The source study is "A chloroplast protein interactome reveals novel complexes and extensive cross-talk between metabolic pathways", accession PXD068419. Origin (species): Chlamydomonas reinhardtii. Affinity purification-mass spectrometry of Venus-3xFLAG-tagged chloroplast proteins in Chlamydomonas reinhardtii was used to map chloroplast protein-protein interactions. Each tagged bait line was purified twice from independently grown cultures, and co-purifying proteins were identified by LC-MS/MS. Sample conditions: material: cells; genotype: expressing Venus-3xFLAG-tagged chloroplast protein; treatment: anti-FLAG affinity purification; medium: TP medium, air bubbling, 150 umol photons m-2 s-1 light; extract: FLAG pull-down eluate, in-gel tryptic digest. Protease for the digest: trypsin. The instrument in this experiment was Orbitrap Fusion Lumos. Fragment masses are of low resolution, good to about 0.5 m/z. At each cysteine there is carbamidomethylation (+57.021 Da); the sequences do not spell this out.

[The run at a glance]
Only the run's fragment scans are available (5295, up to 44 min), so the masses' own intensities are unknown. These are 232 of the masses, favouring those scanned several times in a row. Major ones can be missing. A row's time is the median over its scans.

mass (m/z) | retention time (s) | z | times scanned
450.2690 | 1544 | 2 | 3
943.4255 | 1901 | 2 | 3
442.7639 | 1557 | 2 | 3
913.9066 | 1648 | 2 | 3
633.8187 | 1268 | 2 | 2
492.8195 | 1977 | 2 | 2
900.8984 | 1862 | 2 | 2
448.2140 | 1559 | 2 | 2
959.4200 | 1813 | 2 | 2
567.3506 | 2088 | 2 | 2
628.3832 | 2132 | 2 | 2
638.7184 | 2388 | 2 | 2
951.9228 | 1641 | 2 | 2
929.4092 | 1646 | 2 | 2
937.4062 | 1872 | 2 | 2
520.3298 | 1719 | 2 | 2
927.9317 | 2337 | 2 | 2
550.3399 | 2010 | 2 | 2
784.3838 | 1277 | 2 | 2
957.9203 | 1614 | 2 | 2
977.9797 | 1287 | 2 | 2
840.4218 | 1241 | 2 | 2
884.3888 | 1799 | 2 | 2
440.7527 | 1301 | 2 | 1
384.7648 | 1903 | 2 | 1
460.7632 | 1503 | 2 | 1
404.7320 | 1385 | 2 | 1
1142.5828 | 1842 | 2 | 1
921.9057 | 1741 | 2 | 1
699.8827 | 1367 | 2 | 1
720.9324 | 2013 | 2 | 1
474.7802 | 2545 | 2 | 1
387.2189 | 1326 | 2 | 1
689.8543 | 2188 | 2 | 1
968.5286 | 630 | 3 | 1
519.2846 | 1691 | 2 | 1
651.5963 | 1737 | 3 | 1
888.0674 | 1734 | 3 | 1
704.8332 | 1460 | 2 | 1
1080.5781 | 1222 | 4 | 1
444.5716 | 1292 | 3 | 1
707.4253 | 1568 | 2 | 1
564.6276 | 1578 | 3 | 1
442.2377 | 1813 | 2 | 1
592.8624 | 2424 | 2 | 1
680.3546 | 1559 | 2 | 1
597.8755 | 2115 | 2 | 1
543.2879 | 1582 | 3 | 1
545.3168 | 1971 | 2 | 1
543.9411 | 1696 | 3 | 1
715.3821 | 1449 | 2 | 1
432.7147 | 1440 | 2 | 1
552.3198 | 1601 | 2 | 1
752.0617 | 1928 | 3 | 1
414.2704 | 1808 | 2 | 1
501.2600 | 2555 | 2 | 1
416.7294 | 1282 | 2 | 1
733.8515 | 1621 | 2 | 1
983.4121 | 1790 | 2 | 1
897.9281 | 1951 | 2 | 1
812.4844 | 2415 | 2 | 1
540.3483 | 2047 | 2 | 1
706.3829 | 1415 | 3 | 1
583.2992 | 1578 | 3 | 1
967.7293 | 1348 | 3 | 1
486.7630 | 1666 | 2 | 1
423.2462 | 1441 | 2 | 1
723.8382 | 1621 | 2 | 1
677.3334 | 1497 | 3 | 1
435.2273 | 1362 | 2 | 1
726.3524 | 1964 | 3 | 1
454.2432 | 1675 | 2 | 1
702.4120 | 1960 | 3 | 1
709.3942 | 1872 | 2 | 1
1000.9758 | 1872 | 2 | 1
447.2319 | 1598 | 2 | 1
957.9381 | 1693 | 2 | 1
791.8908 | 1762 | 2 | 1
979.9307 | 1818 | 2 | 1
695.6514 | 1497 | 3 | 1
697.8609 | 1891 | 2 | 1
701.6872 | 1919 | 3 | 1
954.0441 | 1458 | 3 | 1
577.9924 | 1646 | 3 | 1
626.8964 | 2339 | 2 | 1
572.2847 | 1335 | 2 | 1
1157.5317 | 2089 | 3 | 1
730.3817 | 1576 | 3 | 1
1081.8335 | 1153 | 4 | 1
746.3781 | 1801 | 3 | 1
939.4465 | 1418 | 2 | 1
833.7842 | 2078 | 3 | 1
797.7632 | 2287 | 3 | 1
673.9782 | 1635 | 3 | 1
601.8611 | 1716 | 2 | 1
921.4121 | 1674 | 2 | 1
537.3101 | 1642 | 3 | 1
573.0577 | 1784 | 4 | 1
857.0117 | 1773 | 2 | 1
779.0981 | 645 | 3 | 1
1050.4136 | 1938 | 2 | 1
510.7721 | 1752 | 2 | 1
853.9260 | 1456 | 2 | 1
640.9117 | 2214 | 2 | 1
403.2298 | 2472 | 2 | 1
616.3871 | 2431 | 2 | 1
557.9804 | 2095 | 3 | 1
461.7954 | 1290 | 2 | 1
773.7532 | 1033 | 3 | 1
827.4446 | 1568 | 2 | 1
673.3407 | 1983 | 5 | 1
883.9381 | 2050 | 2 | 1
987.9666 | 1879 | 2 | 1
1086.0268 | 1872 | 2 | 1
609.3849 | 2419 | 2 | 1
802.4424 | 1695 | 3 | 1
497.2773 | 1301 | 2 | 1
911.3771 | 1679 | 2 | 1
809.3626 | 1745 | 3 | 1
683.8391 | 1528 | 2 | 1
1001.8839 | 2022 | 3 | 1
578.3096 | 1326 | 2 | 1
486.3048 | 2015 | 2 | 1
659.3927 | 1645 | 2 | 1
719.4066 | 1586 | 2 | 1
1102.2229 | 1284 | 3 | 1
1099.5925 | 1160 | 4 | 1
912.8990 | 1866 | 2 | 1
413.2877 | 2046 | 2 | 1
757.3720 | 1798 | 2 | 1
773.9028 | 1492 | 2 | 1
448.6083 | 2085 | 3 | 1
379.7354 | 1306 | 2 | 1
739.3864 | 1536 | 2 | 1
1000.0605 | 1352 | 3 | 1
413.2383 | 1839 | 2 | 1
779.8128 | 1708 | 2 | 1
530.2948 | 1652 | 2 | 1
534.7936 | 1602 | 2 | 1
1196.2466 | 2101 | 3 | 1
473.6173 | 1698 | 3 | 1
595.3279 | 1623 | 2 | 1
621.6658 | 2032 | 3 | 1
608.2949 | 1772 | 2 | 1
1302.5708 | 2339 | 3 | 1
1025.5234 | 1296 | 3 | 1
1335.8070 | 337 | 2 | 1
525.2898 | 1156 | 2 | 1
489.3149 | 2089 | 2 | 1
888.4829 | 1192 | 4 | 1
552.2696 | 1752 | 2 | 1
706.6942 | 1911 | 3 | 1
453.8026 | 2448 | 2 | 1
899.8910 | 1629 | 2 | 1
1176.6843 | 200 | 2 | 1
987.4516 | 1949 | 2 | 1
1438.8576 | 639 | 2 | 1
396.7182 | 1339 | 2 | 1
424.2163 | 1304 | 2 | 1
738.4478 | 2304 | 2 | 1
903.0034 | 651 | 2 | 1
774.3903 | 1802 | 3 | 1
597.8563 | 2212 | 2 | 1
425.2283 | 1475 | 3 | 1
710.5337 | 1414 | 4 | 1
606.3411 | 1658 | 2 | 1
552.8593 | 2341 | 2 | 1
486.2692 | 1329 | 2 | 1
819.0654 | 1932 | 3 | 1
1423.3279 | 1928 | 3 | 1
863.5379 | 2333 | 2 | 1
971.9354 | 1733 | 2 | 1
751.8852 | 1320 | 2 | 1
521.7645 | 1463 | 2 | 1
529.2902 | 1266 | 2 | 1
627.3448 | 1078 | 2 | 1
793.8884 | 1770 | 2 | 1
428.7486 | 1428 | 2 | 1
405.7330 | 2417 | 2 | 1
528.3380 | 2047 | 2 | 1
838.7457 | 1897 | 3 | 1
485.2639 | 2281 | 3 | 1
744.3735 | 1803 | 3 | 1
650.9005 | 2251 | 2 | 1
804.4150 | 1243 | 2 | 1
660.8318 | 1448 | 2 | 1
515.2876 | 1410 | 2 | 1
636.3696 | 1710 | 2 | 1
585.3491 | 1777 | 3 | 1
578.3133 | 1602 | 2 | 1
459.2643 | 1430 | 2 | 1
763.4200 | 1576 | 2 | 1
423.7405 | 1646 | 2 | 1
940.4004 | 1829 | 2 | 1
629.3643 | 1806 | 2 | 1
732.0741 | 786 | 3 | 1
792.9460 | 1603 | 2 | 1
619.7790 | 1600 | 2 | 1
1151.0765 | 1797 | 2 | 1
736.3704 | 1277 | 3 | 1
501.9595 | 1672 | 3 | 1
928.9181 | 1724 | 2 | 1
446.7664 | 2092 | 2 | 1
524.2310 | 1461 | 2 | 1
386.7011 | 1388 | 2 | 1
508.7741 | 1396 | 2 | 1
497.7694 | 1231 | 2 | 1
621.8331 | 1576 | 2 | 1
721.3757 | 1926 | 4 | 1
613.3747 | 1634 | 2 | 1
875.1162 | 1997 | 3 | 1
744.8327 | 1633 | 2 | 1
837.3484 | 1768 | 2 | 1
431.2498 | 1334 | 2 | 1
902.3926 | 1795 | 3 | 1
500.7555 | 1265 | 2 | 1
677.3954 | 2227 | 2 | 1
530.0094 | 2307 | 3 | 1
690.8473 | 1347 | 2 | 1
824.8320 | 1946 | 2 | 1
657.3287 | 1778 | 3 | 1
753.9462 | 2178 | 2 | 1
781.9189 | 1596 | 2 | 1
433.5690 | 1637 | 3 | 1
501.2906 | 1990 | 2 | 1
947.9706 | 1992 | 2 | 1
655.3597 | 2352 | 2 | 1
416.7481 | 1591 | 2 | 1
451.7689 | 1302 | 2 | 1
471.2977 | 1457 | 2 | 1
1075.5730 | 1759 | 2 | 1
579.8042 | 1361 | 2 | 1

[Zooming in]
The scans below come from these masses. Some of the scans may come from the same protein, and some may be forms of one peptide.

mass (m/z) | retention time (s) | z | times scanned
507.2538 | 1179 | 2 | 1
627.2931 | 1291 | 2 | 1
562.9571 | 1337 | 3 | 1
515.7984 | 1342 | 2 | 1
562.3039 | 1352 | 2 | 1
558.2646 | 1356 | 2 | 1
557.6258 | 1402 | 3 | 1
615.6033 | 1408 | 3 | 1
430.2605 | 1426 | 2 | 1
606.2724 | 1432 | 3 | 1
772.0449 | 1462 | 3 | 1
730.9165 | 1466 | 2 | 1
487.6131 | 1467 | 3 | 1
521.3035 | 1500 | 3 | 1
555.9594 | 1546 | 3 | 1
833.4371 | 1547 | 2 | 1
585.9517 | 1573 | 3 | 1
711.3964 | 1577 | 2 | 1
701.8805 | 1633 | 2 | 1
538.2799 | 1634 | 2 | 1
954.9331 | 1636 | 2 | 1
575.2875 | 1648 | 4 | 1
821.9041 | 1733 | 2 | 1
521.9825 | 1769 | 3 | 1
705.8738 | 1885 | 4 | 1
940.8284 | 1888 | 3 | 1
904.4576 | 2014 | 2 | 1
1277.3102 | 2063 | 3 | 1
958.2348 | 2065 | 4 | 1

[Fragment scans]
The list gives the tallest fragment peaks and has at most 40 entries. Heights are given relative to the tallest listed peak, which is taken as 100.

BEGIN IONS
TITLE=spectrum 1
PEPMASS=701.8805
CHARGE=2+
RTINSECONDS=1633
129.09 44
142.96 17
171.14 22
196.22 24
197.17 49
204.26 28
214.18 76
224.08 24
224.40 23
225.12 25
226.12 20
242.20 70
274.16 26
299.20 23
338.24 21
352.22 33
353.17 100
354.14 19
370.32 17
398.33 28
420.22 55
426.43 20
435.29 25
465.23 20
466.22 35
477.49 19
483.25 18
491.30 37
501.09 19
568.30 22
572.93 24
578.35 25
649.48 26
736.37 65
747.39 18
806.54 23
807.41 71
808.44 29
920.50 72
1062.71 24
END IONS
What each peak is:
204.26 → y2 +GK
420.22 → y4 +SE
491.30 → y5 +A
578.35 → y6 +S
736.37 → y8 +SA
807.41 → y9 +A
920.50 → y10 +L
242.20 → b2 +QL
370.32 → b3 +Q
483.25 → b4 +I
129.09 → y1-H2O
224.08 → b2-H2O
225.12 → b2-NH3
352.22 → b3-H2O
353.17 → b3-NH3
465.23 → b4-H2O
466.22 → b4-NH3
649.48 → b6-H2O
214.18 → a2
354.14 → b3-NH3 13C
808.44 → y9 13C
Peptide: QLQILASASASEGK
Assignment confidence: 0.99
Source protein: LciD (CHLRE_04g222800v5, Q0Z9B8)

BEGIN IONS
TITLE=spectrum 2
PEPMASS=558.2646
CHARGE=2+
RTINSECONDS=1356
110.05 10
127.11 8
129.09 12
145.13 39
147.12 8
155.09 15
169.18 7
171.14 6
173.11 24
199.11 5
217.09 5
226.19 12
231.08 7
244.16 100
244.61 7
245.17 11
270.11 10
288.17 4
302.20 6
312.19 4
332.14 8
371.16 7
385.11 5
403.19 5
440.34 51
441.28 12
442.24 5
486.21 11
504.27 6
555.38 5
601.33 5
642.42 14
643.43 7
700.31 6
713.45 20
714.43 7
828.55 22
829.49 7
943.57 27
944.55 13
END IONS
What each peak is:
147.12 → y1 +K
244.16 → y2 +P
440.34 → y4 +PV
555.38 → y5 +D
642.42 → y6 +S
713.45 → y7 +A
828.55 → y8 +D
943.57 → y9 +D
173.11 → b2 +AT
288.17 → b3 +D
403.19 → b4 +D
129.09 → y1-H2O
226.19 → y2-H2O
155.09 → b2-H2O
270.11 → b3-H2O
385.11 → b4-H2O
145.13 → a2
441.28 → y4 13C
643.43 → y6 13C
714.43 → y7 13C
829.49 → y8 13C
944.55 → y9 13C
Peptide: ATDDASDPVPK
Assignment confidence: 0.99
Source protein: Uncharacterized protein (CHLRE_03g145247v5, A8J328)

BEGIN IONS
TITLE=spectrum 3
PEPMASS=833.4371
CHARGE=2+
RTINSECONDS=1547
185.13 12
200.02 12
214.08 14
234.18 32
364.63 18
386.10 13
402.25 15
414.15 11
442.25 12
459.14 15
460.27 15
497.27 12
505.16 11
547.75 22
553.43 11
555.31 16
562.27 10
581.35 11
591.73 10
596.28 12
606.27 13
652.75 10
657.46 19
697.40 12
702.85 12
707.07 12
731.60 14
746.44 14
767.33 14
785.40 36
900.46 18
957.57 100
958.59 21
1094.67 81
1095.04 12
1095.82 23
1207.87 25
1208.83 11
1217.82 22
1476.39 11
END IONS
What each peak is:
657.46 → y5
785.40 → y6 +Q
900.46 → y7 +D
957.57 → y8 +G
1094.67 → y9 +H
547.75 → y9²⁺
1207.87 → y10 +L
459.14 → b5
746.44 → b14²⁺
214.08 → b3-H2O
442.25 → b5-NH3
555.31 → b6-NH3
958.59 → y8 13C
1208.83 → y10 13C
Peptide: SGSNLLHGDQQQLLR
Assignment confidence: 0.99
Source protein: ubiquitinyl hydrolase 1 (CHLRE_14g629300v5, A0A2K3CYM2)

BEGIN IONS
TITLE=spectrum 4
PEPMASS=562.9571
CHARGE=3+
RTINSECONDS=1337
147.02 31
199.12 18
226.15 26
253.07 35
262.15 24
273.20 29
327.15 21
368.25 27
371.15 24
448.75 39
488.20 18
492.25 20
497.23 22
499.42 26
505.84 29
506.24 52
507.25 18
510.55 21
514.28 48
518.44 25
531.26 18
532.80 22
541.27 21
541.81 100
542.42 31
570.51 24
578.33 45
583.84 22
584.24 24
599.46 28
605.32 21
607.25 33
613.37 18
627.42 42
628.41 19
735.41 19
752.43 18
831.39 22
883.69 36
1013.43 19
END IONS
What each peak is:
147.02 → y1 +K
578.33 → y5
371.15 → b3 +RVD
499.42 → b4 +K
570.51 → b5 +A
627.42 → b6 +G
448.75 → b9²⁺ +PGD
506.24 → b10²⁺ +N
584.24 → b12²⁺ +VG
514.28 → b15³⁺ +M(+15.99)NI
599.46 → a6
628.41 → b6 13C
Peptide: RVDKAGPGDNVGM(+15.99)NIK
Assignment confidence: 0.99
Source protein: Elongation factor Tu, chloroplastic (CHLRE_12g498600v5, A0A2K3D3E1)

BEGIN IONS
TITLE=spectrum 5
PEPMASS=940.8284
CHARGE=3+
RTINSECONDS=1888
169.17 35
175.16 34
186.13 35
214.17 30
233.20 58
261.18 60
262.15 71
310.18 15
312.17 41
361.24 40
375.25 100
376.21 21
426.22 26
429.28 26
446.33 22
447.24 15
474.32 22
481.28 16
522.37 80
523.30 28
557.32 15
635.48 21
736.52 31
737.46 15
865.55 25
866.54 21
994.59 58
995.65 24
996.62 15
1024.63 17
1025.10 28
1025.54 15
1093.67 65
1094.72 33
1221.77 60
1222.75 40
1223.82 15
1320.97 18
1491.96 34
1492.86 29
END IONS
What each peak is:
175.16 → y1 +R
312.17 → y2 +H
522.37 → y4 +PI
635.48 → y5 +L
736.52 → y6 +T
865.55 → y7 +E
994.59 → y8 +E
1093.67 → y9 +V
1221.77 → y10 +K
1320.97 → y11 +V
1491.96 → y13 +GN
1024.63 → y18²⁺
261.18 → b2 +IF
375.25 → b3 +N
474.32 → b4 +V
233.20 → a2
446.33 → a4
376.21 → b3 13C
523.30 → y4 13C
737.46 → y6 13C
995.65 → y8 13C
1094.72 → y9 13C
1222.75 → y10 13C
1492.86 → y13 13C
Peptide: IFNVLGEPVDNMGNVKVEETLPIHR
Assignment confidence: 0.99
Source protein: ATP synthase subunit beta, chloroplastic (atpB, P06541)

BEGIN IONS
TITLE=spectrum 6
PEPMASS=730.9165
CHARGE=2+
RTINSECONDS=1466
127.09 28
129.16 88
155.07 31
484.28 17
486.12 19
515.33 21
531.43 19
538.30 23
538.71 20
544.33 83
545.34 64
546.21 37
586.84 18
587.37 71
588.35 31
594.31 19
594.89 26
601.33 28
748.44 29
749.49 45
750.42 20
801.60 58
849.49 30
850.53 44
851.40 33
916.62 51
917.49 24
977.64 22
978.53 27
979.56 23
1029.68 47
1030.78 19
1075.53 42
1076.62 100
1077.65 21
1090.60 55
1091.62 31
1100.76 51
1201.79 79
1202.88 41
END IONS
What each peak is:
801.60 → y7
916.62 → y8 +D
1029.68 → y9 +I
515.33 → y9²⁺
1100.76 → y10 +A
1201.79 → y11 +T
601.33 → y11²⁺
917.49 → y8 13C
1030.78 → y9 13C
1202.88 → y11 13C
Peptide: MKTAIDNVKLTAR
Assignment confidence: 0.99
Source protein: FAS1 domain-containing protein (CHLRE_09g394200v5, A0A2K3DDA0)

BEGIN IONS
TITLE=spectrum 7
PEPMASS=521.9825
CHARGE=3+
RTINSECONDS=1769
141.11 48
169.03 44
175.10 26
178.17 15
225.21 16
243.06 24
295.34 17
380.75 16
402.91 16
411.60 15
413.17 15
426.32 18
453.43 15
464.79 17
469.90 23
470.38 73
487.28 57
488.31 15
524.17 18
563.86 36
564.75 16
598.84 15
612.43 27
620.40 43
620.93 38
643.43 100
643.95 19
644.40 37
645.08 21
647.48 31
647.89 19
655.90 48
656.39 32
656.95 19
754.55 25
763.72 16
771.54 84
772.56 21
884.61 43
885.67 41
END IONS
What each peak is:
175.10 → y1 +R
487.28 → y4 +LAQ
643.43 → y6 +GV
771.54 → y7 +Q
884.61 → y8 +L
563.86 → y10²⁺ +NK
620.40 → y11²⁺ +L
655.90 → y12²⁺ +A
488.31 → y4 13C
772.56 → y7 13C
Peptide: GVPALNKLQGVLAQR
Assignment confidence: 0.99
Source protein: Heterogeneous nuclear ribonucleoprotein Q acidic domain-containing protein (CHLRE_10g437450v5, A0A2K3DAA3)

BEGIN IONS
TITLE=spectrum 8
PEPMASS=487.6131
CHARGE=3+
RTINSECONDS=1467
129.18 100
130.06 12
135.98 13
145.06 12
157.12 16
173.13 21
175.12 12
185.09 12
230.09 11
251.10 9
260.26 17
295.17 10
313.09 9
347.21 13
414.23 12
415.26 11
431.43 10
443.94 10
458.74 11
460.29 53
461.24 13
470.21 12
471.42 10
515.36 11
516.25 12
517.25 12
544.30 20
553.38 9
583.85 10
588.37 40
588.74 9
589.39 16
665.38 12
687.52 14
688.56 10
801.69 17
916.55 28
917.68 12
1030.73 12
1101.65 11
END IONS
What each peak is:
175.12 → y1 +R
347.21 → y3 +TA
460.29 → y4 +L
588.37 → y5 +K
687.52 → y6 +V
230.09 → y6³⁺
916.55 → y8 +DN
458.74 → y8²⁺
515.36 → y9²⁺ +I
665.38 → y12²⁺ +KTA
260.26 → b2 +MK
157.12 → y1-H2O
414.23 → b4-H2O
461.24 → y4 13C
917.68 → y8 13C
Peptide: MKTAIDNVKLTAR
Assignment confidence: 0.99
Source protein: FAS1 domain-containing protein (CHLRE_09g394200v5, A0A2K3DDA0)

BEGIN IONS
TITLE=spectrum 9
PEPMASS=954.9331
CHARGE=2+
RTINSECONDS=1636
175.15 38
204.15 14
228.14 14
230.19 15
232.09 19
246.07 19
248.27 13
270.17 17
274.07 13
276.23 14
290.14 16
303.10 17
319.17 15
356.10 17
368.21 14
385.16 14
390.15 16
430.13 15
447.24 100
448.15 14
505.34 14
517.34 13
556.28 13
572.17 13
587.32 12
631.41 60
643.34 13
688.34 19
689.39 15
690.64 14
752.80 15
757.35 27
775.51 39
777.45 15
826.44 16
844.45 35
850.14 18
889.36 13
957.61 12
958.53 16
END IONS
What each peak is: none
Peptide: none found

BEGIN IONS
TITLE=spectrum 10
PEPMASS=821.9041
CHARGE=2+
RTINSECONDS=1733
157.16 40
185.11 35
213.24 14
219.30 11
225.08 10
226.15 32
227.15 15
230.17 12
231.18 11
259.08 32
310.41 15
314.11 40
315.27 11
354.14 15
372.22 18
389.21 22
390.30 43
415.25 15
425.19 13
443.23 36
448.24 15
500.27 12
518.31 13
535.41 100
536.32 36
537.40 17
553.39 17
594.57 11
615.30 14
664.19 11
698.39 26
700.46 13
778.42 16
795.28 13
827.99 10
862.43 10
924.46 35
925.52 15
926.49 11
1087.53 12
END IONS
What each peak is:
535.41 → y4
698.39 → y5 +Y
924.46 → y7 +PE
1087.53 → y8 +Y
185.11 → b2 +AL
314.11 → b3 +E
443.23 → b4 +E
518.31 → y4-NH3
425.19 → b4-H2O
157.16 → a2
415.25 → a4
536.32 → y4 13C
925.52 → y7 13C
Peptide: ALEELYPEYPQYK
Assignment confidence: 0.99
Source protein: Uncharacterized protein (CHLRE_03g145247v5, A8J328)

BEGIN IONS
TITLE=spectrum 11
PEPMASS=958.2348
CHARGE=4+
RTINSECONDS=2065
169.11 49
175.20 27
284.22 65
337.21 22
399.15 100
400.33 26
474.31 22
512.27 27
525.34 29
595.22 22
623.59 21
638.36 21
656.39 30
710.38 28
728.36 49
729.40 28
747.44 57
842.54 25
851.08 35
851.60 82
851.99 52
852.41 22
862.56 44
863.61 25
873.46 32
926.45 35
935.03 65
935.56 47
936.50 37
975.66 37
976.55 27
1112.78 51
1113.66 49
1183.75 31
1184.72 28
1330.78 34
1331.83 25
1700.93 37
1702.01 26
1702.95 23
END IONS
What each peak is:
175.20 → y1 +R
747.44 → y7
862.56 → y8 +D
975.66 → y9 +L
1112.78 → y10 +H
1183.75 → y11 +A
1330.78 → y12 +F
1700.93 → y16
851.08 → y16²⁺
935.03 → y18²⁺ +PA
873.46 → b9
656.39 → b7-H2O
474.31 → b5 or y4
863.61 → y8 13C
976.55 → y9 13C
1184.72 → y11 13C
1702.01 → y16 13C
Peptide: DGSITSIQAVYVPADDLTDPAPATTFAHLDATTVLSR
Assignment confidence: 0.90
Source protein: ATP synthase subunit beta, chloroplastic (atpB, P06541)

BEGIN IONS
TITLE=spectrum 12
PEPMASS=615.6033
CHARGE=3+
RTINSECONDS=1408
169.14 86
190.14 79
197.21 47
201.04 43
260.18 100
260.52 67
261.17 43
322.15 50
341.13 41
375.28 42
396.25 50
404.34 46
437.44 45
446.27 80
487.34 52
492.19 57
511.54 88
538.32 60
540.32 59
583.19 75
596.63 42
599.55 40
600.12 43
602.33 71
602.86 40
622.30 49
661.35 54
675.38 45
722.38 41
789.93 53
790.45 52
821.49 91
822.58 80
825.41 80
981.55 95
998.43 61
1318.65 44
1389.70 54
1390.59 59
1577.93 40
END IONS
What each peak is:
260.18 → y2 +LK
375.28 → y3 +D
446.27 → y4 +A
661.35 → y6 +SK
821.49 → y7 +C
981.55 → y8 +C
197.21 → b2 +VP
169.14 → a2
Peptide: VPAGCTDYCCSKADLK
Assignment confidence: 0.98
Source protein: Pherophorin-C2 protein (Q3HTK5)

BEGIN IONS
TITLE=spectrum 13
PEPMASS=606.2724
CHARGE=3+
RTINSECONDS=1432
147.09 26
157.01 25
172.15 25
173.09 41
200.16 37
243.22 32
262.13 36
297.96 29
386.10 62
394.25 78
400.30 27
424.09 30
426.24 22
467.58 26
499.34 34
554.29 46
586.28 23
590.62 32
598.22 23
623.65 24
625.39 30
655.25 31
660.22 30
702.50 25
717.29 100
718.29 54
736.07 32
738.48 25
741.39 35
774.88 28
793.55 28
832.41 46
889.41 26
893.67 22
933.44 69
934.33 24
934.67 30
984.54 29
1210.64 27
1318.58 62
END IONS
What each peak is:
147.09 → y1 +K
394.25 → y3 +CS
554.29 → y4 +C
717.29 → y5 +Y
832.41 → y6 +D
933.44 → y7 +T
467.58 → y7²⁺
1318.58 → y11
660.22 → y11²⁺
400.30 → b4
499.34 → b5 +V
623.65 → b12-H2O²⁺
173.09 → a2
718.29 → y5 13C
934.33 → y7 13C
Peptide: LSAKVPAGCTDYCCSK
Assignment confidence: 0.99
Source protein: Pherophorin-C2 protein (Q3HTK5)

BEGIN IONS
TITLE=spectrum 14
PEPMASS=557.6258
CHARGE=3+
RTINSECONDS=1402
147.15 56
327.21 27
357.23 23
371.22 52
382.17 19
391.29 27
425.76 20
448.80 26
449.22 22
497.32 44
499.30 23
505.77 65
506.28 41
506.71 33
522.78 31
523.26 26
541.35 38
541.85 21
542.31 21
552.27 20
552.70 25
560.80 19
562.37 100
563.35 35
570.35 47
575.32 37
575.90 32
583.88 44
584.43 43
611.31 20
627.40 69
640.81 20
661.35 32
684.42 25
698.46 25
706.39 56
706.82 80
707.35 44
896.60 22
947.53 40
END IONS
Against scan 4, the neutral mass is about 15.99 Da lighter. Shared peaks include that scan's b3, b4, b5, b6, b9²⁺, b12²⁺ and y1. Shifted by that mass: that scan's y5 to 562.37.
What each peak is:
147.15 → y1 +K
562.37 → y5
661.35 → y6 +V
947.53 → y9 +GDN
522.78 → y10²⁺ +P
371.22 → b3 +RVD
499.30 → b4 +K
570.35 → b5 +A
627.40 → b6 +G
391.29 → b8²⁺ +PG
896.60 → b9 +D
448.80 → b9²⁺
583.88 → b12²⁺ +NVG
706.82 → b14²⁺ +MN
357.23 → y3-NH3
382.17 → b8-H2O²⁺
505.77 → b10²⁺ or y15³⁺
640.81 → b13-NH3²⁺ or b13-H2O²⁺
563.35 → y5 13C
Peptide: RVDKAGPGDNVGMNIK
Assignment confidence: 0.99
Source protein: Elongation factor Tu, chloroplastic (CHLRE_12g498600v5, A0A2K3D3E1)

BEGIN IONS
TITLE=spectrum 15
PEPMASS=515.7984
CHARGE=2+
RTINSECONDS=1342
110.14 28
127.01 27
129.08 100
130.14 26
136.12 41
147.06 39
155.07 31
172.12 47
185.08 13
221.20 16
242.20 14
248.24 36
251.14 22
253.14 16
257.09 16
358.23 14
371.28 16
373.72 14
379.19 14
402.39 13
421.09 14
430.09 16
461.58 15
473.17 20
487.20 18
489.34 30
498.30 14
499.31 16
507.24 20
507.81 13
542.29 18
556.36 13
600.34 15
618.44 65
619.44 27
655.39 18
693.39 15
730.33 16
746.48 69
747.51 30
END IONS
What each peak is:
147.06 → y1 +K
248.24 → y2 +T
489.34 → y4 +LQ
618.44 → y5 +E
746.48 → y6 +K
373.72 → y6²⁺
172.12 → b2 +GN
542.29 → b5 +LKE
655.39 → b6 +L
129.08 → y1-H2O
358.23 → y3-H2O
600.34 → y5-H2O
155.07 → b2-NH3
619.44 → y5 13C
747.51 → y6 13C
Peptide: GNLKELQTK
Assignment confidence: 0.99
Source protein: Chlorophyll a-b binding protein, chloroplastic (LhcI-3, Q75VY8)

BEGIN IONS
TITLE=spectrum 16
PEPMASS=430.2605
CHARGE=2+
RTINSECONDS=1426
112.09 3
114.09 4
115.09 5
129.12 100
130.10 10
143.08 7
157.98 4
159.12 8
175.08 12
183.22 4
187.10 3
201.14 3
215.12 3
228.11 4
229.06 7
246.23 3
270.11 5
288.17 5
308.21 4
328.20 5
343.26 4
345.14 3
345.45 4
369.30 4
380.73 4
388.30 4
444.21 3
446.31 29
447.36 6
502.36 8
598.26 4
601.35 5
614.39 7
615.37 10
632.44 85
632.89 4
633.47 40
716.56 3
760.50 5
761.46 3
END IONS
What each peak is:
175.08 → y1 +R
246.23 → y2 +A
345.14 → y3 +V
446.31 → y4 +T
632.44 → y5 +W
760.50 → y6 +K
380.73 → y6²⁺
328.20 → y3-NH3
615.37 → y5-NH3
159.12 → imm(W)
447.36 → y4 13C
Peptide: VKWTVAR
Assignment confidence: 0.95
Source protein: Uncharacterized protein (CHLRE_10g417700v5, A8ID84)

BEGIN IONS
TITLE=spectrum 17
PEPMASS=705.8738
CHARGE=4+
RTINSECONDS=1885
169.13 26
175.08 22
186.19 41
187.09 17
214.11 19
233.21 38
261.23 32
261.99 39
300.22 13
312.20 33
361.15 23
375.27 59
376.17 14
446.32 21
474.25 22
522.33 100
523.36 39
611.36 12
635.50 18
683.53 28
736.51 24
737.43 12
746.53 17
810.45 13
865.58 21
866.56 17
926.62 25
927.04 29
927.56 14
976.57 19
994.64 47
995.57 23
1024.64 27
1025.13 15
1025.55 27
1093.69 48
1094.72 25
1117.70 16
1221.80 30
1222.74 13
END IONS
Same neutral mass as scan 5, in a different charge state and at about the same time. Shared peaks include that scan's y4, y5, y6, y7, y8, y9, y10 and y18²⁺.
What each peak is:
175.08 → y1 +R
312.20 → y2 +H
522.33 → y4 +PI
261.99 → y4²⁺
635.50 → y5 +L
736.51 → y6 +T
865.58 → y7 +E
994.64 → y8 +E
1093.69 → y9 +V
1221.80 → y10 +K
611.36 → y10²⁺
746.53 → y13²⁺ +GNV
926.62 → y16²⁺ +DNM
1024.64 → y18²⁺ +PV
683.53 → y18³⁺
1117.70 → y20²⁺ +GE
261.23 → b2 +IF
375.27 → b3 +N
474.25 → b4 +V
233.21 → a2
446.32 → a4
376.17 → b3 13C
523.36 → y4 13C
737.43 → y6 13C
995.57 → y8 13C
1094.72 → y9 13C
1222.74 → y10 13C
Peptide: IFNVLGEPVDNMGNVKVEETLPIHR
Assignment confidence: 0.99
Source protein: ATP synthase subunit beta, chloroplastic (atpB, P06541)

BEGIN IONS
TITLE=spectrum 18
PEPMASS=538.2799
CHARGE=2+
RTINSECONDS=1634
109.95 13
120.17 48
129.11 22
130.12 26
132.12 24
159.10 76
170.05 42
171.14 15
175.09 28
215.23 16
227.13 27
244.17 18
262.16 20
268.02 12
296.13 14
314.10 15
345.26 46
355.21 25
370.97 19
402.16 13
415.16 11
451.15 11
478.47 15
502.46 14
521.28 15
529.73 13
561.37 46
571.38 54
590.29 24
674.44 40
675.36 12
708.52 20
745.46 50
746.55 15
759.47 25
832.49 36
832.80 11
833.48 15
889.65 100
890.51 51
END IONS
What each peak is:
175.09 → y1 +R
345.26 → y3 +AV
561.37 → y5 +TD
674.44 → y6 +L
745.46 → y7 +A
832.49 → y8 +S
889.65 → y9 +G
244.17 → b2 +WG
402.16 → b4 +SA
227.13 → b2-NH3
675.36 → y6 13C
746.55 → y7 13C
890.51 → y9 13C
Peptide: WGSALTDAVR
Assignment confidence: 0.99
Source protein: Uncharacterized protein (CHLRE_08g379200v5, A8IZ88)

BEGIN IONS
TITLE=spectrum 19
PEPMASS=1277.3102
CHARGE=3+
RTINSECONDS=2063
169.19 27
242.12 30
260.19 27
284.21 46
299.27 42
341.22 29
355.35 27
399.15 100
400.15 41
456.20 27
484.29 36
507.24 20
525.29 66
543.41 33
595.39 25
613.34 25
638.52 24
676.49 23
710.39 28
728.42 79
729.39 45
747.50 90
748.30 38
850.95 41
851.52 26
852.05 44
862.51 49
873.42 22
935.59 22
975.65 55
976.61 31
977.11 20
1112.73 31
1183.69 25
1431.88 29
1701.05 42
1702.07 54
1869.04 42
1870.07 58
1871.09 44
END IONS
Same neutral mass as scan 11, in a different charge state and at about the same time. The peaks in common include scan 11's b9, y7, y8, y9, y10, y11, y16 and y16²⁺.
What each peak is:
676.49 → y6
747.50 → y7 +A
862.51 → y8 +D
975.65 → y9 +L
1112.73 → y10 +H
1183.69 → y11 +A
1431.88 → y13 +TF
1701.05 → y16 +PAT
850.95 → y16²⁺
1869.04 → y18 +PA
260.19 → b3 +DGS
873.42 → b9
242.12 → b3-H2O
355.35 → b4-H2O
543.41 → b6-H2O
748.30 → y7 13C
976.61 → y9 13C
1702.07 → y16 13C
1870.07 → y18 13C
Peptide: DGSITSIQAVYVPADDLTDPAPATTFAHLDATTVLSR
Assignment confidence: 0.90
Source protein: ATP synthase subunit beta, chloroplastic (atpB, P06541)

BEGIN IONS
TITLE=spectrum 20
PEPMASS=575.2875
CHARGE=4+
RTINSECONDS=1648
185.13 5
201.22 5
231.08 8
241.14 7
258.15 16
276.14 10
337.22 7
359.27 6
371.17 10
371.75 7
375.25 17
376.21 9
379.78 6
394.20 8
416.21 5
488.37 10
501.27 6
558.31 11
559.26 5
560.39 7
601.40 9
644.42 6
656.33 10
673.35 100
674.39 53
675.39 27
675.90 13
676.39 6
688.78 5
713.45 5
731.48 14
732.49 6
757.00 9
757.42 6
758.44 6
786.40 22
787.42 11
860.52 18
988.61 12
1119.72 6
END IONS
What each peak is:
276.14 → y2 +EK
375.25 → y3 +V
488.37 → y4 +I
644.42 → y6 +GV
731.48 → y7 +S
860.52 → y8 +E
988.61 → y9 +K
1119.72 → y10 +M
560.39 → y10²⁺
757.00 → y13²⁺ +YTE
258.15 → b2 +TR
558.31 → b5 +EGN
673.35 → b6 +D
337.22 → b6²⁺
786.40 → b7 +L
713.45 → y7-H2O
241.14 → b2-NH3
359.27 → a3
758.44 → a7
559.26 → b5 13C
674.39 → b6 13C
732.49 → y7 13C
787.42 → b7 13C
Peptide: TREGNDLYTEMKESGVIVEK
Assignment confidence: 0.99
Source protein: ATP synthase subunit beta, chloroplastic (atpB, P06541)

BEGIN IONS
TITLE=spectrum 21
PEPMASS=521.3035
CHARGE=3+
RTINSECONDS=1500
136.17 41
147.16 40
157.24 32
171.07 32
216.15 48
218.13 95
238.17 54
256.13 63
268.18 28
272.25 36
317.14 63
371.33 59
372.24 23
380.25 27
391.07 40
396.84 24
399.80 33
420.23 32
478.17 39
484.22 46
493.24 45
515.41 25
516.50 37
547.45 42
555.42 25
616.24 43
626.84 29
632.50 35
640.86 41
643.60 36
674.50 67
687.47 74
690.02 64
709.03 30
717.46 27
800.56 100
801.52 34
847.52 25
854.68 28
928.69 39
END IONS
What each peak is:
147.16 → y1 +K
218.13 → y2 +A
317.14 → y3 +V
515.41 → y5 +VV
687.47 → y7 +GD
800.56 → y8 +L
928.69 → y9 +K
717.46 → y14²⁺
216.15 → b2 +KS
157.24 → b3²⁺ +P
847.52 → a8
136.17 → imm(Y)
801.52 → y8 13C
Peptide: KSPSAYKLGDVVVAK
Assignment confidence: 0.99
Source protein: Pherophorin-C2 protein (Q3HTK5)

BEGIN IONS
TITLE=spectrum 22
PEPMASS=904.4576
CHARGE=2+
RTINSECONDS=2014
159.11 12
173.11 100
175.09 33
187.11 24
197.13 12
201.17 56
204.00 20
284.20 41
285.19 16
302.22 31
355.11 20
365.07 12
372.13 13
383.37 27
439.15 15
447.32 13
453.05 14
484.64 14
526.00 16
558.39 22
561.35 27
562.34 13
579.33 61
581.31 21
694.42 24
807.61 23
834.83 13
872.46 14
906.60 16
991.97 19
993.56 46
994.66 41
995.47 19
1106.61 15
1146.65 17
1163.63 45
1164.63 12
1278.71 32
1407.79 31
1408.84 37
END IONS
What each peak is:
175.09 → y1 +R
579.33 → y4 +QFE
694.42 → y5 +D
807.61 → y6 +I
906.60 → y7 +V
993.56 → y8 +S
1106.61 → y9 +I
1163.63 → y10 +G
1278.71 → y11 +D
1407.79 → y12 +E
201.17 → b2 +SL
302.22 → b3 +T
561.35 → y4-H2O
1146.65 → y10-NH3
284.20 → b3-H2O
383.37 → b4-H2O
173.11 → a2
1164.63 → y10 13C
Peptide: SLTVEDGISVIDQFER
Assignment confidence: 0.99
Source protein: Heterogeneous nuclear ribonucleoprotein Q acidic domain-containing protein (CHLRE_10g437450v5, A0A2K3DAA3)

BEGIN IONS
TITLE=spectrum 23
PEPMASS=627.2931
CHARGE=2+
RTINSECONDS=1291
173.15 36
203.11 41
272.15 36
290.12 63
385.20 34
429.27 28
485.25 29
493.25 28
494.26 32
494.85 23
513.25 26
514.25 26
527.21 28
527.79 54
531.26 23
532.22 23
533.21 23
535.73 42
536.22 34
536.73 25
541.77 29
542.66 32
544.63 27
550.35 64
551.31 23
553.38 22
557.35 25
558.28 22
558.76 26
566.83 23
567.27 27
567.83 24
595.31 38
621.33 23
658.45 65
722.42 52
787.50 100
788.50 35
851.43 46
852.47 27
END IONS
What each peak is:
493.25 → y4
621.33 → y5 +K
722.42 → y6 +T
851.43 → y7 +E
203.11 → b2 +SD
290.12 → b3 +S
532.22 → b5 +IE
272.15 → b3-H2O
385.20 → b4-H2O
852.47 → y7 13C
Peptide: SDSIETKNM(+15.99)GR
Assignment confidence: 0.99
Source protein: ATP synthase subunit beta, chloroplastic (atpB, P06541)

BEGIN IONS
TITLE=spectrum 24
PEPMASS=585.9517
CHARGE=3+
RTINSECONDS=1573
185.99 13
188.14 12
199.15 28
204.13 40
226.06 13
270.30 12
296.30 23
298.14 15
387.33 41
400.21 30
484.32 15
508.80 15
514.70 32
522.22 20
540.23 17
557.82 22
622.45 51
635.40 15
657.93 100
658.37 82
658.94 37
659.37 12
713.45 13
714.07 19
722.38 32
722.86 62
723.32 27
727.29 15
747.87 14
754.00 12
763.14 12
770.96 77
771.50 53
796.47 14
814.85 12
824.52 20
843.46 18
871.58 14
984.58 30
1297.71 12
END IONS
What each peak is: none
Peptide: unknown

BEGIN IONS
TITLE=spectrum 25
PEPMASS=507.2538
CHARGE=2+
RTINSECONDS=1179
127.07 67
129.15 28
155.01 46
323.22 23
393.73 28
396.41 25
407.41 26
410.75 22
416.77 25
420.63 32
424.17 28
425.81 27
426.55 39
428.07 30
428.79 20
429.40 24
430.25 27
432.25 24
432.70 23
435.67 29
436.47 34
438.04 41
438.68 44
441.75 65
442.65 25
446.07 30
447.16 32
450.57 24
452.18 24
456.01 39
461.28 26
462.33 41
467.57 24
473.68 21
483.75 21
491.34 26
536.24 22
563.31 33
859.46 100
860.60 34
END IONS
What each peak is: none
Peptide: no confident match

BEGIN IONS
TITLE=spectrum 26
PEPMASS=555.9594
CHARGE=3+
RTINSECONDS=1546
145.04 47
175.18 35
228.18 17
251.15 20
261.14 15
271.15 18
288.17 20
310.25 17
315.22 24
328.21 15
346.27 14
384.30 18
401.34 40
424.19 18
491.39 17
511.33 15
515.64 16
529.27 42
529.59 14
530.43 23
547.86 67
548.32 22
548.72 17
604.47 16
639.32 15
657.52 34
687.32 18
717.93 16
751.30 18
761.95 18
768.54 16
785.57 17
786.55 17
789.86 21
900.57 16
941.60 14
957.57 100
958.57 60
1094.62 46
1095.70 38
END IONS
Same neutral mass as scan 3, in a different charge state and at about the same time. The peaks in common include that scan's y5, y6, y7, y8, y9 and y9²⁺.
What each peak is:
175.18 → y1 +R
288.17 → y2 +L
401.34 → y3 +L
529.27 → y4 +Q
657.52 → y5 +Q
785.57 → y6 +Q
900.57 → y7 +D
957.57 → y8 +G
1094.62 → y9 +H
547.86 → y9²⁺
604.47 → y10²⁺ +L
717.93 → y12²⁺ +NL
789.86 → y14²⁺ +GS
145.04 → b2 +SG
346.27 → b4 +SN
271.15 → y2-NH3
511.33 → y4-H2O
768.54 → y6-NH3
328.21 → b4-H2O
958.57 → y8 13C
1095.70 → y9 13C
Peptide: SGSNLLHGDQQQLLR
Assignment confidence: 0.99
Source protein: ubiquitinyl hydrolase 1 (CHLRE_14g629300v5, A0A2K3CYM2)

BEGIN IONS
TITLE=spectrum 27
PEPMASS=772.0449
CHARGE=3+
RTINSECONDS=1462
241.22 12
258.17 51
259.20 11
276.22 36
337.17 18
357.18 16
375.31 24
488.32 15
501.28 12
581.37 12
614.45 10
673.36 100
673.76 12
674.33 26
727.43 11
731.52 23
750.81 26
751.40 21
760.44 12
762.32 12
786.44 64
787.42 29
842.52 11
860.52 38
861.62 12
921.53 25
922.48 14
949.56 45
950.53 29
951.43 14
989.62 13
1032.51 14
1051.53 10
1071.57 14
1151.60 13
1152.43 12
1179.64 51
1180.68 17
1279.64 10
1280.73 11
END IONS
Compared with scan 20, this peptide measures about 15.99 Da heavier. Shared peaks include that scan's b6, b6²⁺, b7, y2, y3, y4, y7 and y8.
What each peak is:
276.22 → y2 +EK
375.31 → y3 +V
488.32 → y4 +I
731.52 → y7 +SGV
860.52 → y8 +E
258.17 → b2 +TR
673.36 → b6
337.17 → b6²⁺
786.44 → b7 +L
949.56 → b8 +Y
1179.64 → b10 +TE
842.52 → y8-H2O
241.22 → b2-NH3
1032.51 → b9-H2O
581.37 → b10-H2O²⁺
921.53 → a8
787.42 → b7 13C
861.62 → y8 13C
950.53 → b8 13C
1180.68 → b10 13C
Peptide: TREGNDLYTEM(+15.99)KESGVIVEK
Assignment confidence: 0.99
Source protein: ATP synthase subunit beta, chloroplastic (atpB, P06541)

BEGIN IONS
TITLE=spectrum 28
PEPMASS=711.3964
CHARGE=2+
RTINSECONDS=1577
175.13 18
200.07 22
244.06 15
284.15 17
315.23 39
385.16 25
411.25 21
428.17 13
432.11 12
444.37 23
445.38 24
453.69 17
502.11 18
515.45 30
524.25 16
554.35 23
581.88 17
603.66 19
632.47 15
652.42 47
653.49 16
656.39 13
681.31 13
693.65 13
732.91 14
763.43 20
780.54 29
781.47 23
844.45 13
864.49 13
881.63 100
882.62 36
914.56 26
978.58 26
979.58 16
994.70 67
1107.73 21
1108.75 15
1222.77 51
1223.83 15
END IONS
What each peak is:
175.13 → y1 +R
444.37 → y4 +GVL
515.45 → y5 +A
652.42 → y6 +H
780.54 → y7 +Q
881.63 → y8 +T
994.70 → y9 +L
1107.73 → y10 +L
554.35 → y10²⁺
1222.77 → y11 +D
200.07 → b2 +AQ
315.23 → b3 +D
428.17 → b4 +L
978.58 → b9
763.43 → y7-NH3
864.49 → y8-NH3
411.25 → b4-NH3
524.25 → b5-NH3
653.49 → y6 13C
882.62 → y8 13C
979.58 → b9 13C
1108.75 → y10 13C
1223.83 → y11 13C
Peptide: AQDLLTQHAGVLR
Assignment confidence: 0.99
Source protein: Heterogeneous nuclear ribonucleoprotein Q acidic domain-containing protein (CHLRE_10g437450v5, A0A2K3DAA3)

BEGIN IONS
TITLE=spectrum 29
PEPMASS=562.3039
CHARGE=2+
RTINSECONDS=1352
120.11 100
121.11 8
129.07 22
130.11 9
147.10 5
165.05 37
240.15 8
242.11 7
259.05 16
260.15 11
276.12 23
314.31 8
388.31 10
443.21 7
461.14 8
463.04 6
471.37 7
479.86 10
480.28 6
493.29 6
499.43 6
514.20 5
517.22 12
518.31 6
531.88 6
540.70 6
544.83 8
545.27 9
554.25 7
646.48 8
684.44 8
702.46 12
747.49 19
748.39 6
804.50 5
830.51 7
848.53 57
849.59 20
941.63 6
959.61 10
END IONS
What each peak is:
147.10 → y1 +K
388.31 → y3 +KL
517.22 → y4 +E
646.48 → y5 +E
747.49 → y6 +T
848.53 → y7 +T
276.12 → b2 +FQ
129.07 → y1-H2O
242.11 → y2-H2O
499.43 → y4-H2O
830.51 → y7-H2O
479.86 → y8-H2O²⁺
259.05 → b2-NH3
461.14 → b4-NH3
959.61 → y8-NH3 or b8-H2O
748.39 → y6 13C
849.59 → y7 13C
Peptide: FQTTEEKLK
Assignment confidence: 0.99
Source protein: Uncharacterized protein (CHLRE_10g417700v5, A8ID84)

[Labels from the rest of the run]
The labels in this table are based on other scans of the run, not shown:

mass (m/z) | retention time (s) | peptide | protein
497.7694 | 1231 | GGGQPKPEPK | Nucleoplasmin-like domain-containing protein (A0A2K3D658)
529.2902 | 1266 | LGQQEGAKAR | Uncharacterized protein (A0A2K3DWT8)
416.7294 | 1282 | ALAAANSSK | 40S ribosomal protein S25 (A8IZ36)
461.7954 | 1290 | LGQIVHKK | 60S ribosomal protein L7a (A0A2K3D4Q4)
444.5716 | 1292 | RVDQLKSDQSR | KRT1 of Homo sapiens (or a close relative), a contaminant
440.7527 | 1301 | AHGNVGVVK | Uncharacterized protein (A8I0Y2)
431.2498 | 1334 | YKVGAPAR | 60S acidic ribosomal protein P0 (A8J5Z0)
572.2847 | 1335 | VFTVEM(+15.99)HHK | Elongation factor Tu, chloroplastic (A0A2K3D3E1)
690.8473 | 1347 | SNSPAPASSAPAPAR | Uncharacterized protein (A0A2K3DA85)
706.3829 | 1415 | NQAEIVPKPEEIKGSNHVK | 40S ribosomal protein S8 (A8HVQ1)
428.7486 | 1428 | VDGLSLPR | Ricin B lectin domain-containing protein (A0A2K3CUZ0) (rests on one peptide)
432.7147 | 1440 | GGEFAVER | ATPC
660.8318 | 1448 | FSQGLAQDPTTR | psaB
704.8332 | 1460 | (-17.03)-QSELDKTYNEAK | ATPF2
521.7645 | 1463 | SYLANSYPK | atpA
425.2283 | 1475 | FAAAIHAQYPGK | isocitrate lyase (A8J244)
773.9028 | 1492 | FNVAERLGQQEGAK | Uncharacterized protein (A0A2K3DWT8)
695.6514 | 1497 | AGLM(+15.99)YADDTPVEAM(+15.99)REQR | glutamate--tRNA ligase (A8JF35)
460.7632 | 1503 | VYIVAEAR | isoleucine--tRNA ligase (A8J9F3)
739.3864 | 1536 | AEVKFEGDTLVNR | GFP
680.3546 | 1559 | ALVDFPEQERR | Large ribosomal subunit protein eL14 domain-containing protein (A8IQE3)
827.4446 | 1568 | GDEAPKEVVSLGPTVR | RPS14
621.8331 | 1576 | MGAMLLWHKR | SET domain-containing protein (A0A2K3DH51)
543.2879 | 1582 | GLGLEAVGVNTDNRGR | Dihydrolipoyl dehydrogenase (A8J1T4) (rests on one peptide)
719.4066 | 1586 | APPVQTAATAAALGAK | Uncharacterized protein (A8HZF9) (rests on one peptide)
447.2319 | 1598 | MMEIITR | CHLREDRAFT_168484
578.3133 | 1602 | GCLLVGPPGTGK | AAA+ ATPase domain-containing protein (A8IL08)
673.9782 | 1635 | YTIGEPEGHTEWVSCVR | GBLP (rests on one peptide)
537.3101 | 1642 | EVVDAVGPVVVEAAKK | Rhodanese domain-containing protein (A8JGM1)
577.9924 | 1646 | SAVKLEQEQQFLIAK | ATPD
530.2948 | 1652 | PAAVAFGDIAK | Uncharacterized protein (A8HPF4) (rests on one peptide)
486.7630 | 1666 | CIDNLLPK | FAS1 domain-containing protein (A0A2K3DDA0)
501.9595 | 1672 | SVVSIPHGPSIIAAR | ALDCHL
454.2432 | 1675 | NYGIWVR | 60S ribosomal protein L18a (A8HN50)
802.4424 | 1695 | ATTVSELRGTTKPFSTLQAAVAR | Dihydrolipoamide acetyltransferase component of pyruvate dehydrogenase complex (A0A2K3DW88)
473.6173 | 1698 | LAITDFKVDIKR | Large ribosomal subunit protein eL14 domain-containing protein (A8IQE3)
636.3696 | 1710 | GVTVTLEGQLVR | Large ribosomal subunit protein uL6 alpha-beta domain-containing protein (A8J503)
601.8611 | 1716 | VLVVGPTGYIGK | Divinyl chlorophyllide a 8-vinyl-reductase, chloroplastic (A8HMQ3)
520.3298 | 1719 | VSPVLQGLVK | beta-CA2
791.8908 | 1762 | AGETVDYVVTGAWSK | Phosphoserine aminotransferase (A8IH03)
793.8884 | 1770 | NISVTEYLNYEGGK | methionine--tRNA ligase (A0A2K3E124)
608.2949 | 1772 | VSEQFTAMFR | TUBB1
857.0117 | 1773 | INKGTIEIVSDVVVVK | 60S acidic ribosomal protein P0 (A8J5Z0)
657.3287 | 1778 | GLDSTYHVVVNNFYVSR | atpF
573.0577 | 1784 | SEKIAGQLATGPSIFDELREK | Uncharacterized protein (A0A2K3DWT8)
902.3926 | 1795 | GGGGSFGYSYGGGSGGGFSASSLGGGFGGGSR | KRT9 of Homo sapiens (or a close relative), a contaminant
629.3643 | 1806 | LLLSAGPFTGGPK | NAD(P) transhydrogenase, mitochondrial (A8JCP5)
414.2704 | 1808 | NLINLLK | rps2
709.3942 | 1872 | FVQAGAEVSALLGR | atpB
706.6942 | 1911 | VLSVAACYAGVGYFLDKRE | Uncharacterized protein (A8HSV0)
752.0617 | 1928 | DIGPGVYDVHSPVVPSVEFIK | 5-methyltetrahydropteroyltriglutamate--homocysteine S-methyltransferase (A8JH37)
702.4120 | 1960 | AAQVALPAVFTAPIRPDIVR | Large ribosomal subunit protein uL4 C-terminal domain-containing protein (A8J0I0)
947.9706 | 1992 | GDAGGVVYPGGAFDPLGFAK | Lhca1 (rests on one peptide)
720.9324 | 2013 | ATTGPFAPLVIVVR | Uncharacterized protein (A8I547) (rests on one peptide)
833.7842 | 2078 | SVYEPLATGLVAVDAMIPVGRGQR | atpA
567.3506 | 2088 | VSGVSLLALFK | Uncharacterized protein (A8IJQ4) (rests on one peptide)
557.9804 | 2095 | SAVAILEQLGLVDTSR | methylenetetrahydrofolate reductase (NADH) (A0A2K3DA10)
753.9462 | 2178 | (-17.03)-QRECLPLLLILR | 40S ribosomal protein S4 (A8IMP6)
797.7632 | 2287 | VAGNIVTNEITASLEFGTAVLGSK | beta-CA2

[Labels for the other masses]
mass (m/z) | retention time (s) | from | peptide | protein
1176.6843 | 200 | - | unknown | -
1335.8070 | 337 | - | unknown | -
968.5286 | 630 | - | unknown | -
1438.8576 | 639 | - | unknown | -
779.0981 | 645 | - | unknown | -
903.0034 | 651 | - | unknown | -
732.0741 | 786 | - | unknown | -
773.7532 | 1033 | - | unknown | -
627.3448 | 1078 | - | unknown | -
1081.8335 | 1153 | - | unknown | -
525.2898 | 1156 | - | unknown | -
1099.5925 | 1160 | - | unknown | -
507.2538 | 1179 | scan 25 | unknown | -
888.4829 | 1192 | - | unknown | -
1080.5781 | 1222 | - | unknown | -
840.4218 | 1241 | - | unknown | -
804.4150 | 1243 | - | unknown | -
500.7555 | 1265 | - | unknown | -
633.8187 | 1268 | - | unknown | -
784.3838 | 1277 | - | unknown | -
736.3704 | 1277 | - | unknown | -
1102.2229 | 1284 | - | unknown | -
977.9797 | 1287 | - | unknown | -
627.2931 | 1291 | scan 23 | SDSIETKNM(+15.99)GR | atpB
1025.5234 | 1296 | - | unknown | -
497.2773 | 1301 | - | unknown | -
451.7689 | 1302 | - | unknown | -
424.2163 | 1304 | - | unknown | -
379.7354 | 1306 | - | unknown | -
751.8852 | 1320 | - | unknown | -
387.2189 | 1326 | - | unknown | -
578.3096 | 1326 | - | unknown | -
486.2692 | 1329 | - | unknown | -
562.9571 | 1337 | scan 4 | RVDKAGPGDNVGM(+15.99)NIK | Elongation factor Tu, chloroplastic (A0A2K3D3E1)
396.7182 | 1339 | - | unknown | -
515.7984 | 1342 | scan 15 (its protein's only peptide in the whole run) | GNLKELQTK | LhcI-3 (rests on one peptide)
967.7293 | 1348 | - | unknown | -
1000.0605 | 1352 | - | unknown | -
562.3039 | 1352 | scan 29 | FQTTEEKLK | Uncharacterized protein (A8ID84)
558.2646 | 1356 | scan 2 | ATDDASDPVPK | Uncharacterized protein (A8J328)
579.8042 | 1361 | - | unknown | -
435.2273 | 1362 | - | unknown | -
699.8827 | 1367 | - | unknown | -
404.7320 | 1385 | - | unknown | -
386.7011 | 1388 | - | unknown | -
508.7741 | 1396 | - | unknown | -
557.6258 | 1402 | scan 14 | RVDKAGPGDNVGMNIK | Elongation factor Tu, chloroplastic (A0A2K3D3E1)
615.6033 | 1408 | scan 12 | VPAGCTDYCCSKADLK | Pherophorin-C2 protein (Q3HTK5)
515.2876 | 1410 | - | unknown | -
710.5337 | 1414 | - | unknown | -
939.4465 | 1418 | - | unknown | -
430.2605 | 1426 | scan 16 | VKWTVAR | Uncharacterized protein (A8ID84)
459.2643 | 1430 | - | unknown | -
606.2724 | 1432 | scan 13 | LSAKVPAGCTDYCCSK | Pherophorin-C2 protein (Q3HTK5)
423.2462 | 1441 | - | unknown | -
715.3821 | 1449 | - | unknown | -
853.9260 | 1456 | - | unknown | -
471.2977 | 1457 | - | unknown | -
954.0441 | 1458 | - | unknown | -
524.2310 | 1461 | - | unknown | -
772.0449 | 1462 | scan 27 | TREGNDLYTEM(+15.99)KESGVIVEK | atpB
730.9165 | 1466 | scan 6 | MKTAIDNVKLTAR | FAS1 domain-containing protein (A0A2K3DDA0)
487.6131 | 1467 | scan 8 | MKTAIDNVKLTAR | FAS1 domain-containing protein (A0A2K3DDA0)
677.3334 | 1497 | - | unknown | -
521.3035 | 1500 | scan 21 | KSPSAYKLGDVVVAK | Pherophorin-C2 protein (Q3HTK5)
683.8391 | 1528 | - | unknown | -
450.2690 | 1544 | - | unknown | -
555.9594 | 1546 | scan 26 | SGSNLLHGDQQQLLR | ubiquitinyl hydrolase 1 (A0A2K3CYM2)
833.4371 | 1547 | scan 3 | SGSNLLHGDQQQLLR | ubiquitinyl hydrolase 1 (A0A2K3CYM2)
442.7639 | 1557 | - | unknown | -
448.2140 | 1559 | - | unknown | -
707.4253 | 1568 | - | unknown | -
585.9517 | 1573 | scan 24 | unknown | -
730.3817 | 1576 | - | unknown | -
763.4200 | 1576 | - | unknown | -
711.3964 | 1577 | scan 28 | AQDLLTQHAGVLR | Heterogeneous nuclear ribonucleoprotein Q acidic domain-containing protein (A0A2K3DAA3)
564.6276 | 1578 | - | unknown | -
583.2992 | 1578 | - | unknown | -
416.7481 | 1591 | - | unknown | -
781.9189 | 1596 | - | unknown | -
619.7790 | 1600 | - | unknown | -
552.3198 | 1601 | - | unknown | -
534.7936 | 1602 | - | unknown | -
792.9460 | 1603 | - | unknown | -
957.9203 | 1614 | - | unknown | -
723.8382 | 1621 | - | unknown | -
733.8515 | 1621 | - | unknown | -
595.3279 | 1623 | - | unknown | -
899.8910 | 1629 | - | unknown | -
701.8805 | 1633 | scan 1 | QLQILASASASEGK | LciD (Q0Z9B8)
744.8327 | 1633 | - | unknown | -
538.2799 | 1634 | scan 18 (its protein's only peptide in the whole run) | WGSALTDAVR | Uncharacterized protein (A8IZ88) (rests on one peptide)
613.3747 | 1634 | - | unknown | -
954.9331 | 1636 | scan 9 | unknown | -
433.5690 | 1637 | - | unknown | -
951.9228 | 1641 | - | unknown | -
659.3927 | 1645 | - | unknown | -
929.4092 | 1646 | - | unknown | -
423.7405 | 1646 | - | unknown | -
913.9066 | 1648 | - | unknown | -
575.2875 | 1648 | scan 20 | TREGNDLYTEMKESGVIVEK | atpB
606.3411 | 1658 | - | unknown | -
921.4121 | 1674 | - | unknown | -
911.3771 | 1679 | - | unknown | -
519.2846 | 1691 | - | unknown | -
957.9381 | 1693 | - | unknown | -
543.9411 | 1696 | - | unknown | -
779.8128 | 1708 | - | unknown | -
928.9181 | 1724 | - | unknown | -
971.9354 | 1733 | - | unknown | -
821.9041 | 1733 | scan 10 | ALEELYPEYPQYK | Uncharacterized protein (A8J328)
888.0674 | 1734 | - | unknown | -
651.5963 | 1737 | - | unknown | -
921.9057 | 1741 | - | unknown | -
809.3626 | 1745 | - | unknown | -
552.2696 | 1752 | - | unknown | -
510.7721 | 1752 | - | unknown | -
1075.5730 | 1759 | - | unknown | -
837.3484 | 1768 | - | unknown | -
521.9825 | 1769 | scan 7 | GVPALNKLQGVLAQR | Heterogeneous nuclear ribonucleoprotein Q acidic domain-containing protein (A0A2K3DAA3)
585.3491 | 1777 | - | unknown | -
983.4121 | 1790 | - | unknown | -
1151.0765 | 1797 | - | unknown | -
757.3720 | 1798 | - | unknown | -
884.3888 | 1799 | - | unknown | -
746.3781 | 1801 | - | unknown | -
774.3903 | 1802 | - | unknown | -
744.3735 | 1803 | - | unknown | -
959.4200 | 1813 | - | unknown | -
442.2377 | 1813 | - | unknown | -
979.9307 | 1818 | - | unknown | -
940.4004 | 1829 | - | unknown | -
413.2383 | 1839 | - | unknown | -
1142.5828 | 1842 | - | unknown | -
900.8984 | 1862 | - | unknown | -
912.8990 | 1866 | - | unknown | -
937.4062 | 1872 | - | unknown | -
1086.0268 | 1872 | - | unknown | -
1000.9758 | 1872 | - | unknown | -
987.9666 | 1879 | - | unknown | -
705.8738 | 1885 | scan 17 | IFNVLGEPVDNMGNVKVEETLPIHR | atpB
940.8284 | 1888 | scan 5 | IFNVLGEPVDNMGNVKVEETLPIHR | atpB
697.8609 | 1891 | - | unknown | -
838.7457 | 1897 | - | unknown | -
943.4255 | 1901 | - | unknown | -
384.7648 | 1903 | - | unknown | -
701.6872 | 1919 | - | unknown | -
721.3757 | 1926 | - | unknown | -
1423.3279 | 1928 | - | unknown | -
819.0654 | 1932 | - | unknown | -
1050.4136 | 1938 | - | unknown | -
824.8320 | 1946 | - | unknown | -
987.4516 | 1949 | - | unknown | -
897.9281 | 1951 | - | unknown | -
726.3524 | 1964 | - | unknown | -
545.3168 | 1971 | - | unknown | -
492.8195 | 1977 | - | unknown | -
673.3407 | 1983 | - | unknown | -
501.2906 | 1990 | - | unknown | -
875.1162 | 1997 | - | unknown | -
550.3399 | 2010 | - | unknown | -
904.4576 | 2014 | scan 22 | SLTVEDGISVIDQFER | Heterogeneous nuclear ribonucleoprotein Q acidic domain-containing protein (A0A2K3DAA3)
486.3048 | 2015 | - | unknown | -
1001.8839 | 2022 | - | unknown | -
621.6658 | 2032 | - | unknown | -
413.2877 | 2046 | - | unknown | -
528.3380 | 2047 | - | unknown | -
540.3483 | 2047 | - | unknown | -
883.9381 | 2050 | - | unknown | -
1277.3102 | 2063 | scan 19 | DGSITSIQAVYVPADDLTDPAPATTFAHLDATTVLSR | atpB
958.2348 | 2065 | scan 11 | DGSITSIQAVYVPADDLTDPAPATTFAHLDATTVLSR | atpB
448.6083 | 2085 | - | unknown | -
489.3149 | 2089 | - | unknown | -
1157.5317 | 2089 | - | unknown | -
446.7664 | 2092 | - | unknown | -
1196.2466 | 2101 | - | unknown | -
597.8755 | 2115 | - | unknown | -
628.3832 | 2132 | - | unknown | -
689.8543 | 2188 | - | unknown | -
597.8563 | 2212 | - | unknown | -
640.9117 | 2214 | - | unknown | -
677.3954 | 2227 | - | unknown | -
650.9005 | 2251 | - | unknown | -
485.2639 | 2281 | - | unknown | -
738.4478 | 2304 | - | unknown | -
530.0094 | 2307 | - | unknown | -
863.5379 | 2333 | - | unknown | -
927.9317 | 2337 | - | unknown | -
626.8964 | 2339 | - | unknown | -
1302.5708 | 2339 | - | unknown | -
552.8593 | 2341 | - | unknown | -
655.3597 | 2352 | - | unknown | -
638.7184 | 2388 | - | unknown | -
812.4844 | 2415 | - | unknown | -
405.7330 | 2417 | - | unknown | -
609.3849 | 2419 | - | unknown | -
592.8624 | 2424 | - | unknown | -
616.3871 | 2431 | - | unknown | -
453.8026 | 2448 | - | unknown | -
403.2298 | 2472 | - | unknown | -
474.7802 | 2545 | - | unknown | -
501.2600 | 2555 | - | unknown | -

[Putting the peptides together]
- Scans 2 and 10: 2 peptides of Uncharacterized protein (CHLRE_03g145247v5, A8J328). These scans cover residues 42-52 and 200-212 of its 223 residues.
- Scans 5, 11, 17, 19, 20, 23 and 27: 4 peptides of ATP synthase subunit beta, chloroplastic (atpB, P06541). These scans cover residues 2-12, 100-124, 196-215 and 308-344 of its 481 residues.
- Scans 7, 22 and 28: 3 peptides of Heterogeneous nuclear ribonucleoprotein Q acidic domain-containing protein (CHLRE_10g437450v5, A0A2K3DAA3). These scans cover residues 22-37 and 375-402 of its 460 residues.
- Scans 12, 13 and 21: 3 peptides of Pherophorin-C2 protein (Q3HTK5). These scans cover residues 36-50 and 59-78 of its 853 residues.
- Scans 16 and 29: 2 peptides of Uncharacterized protein (CHLRE_10g417700v5, A8ID84). These scans cover residues 260-266 and 371-379 of its 386 residues.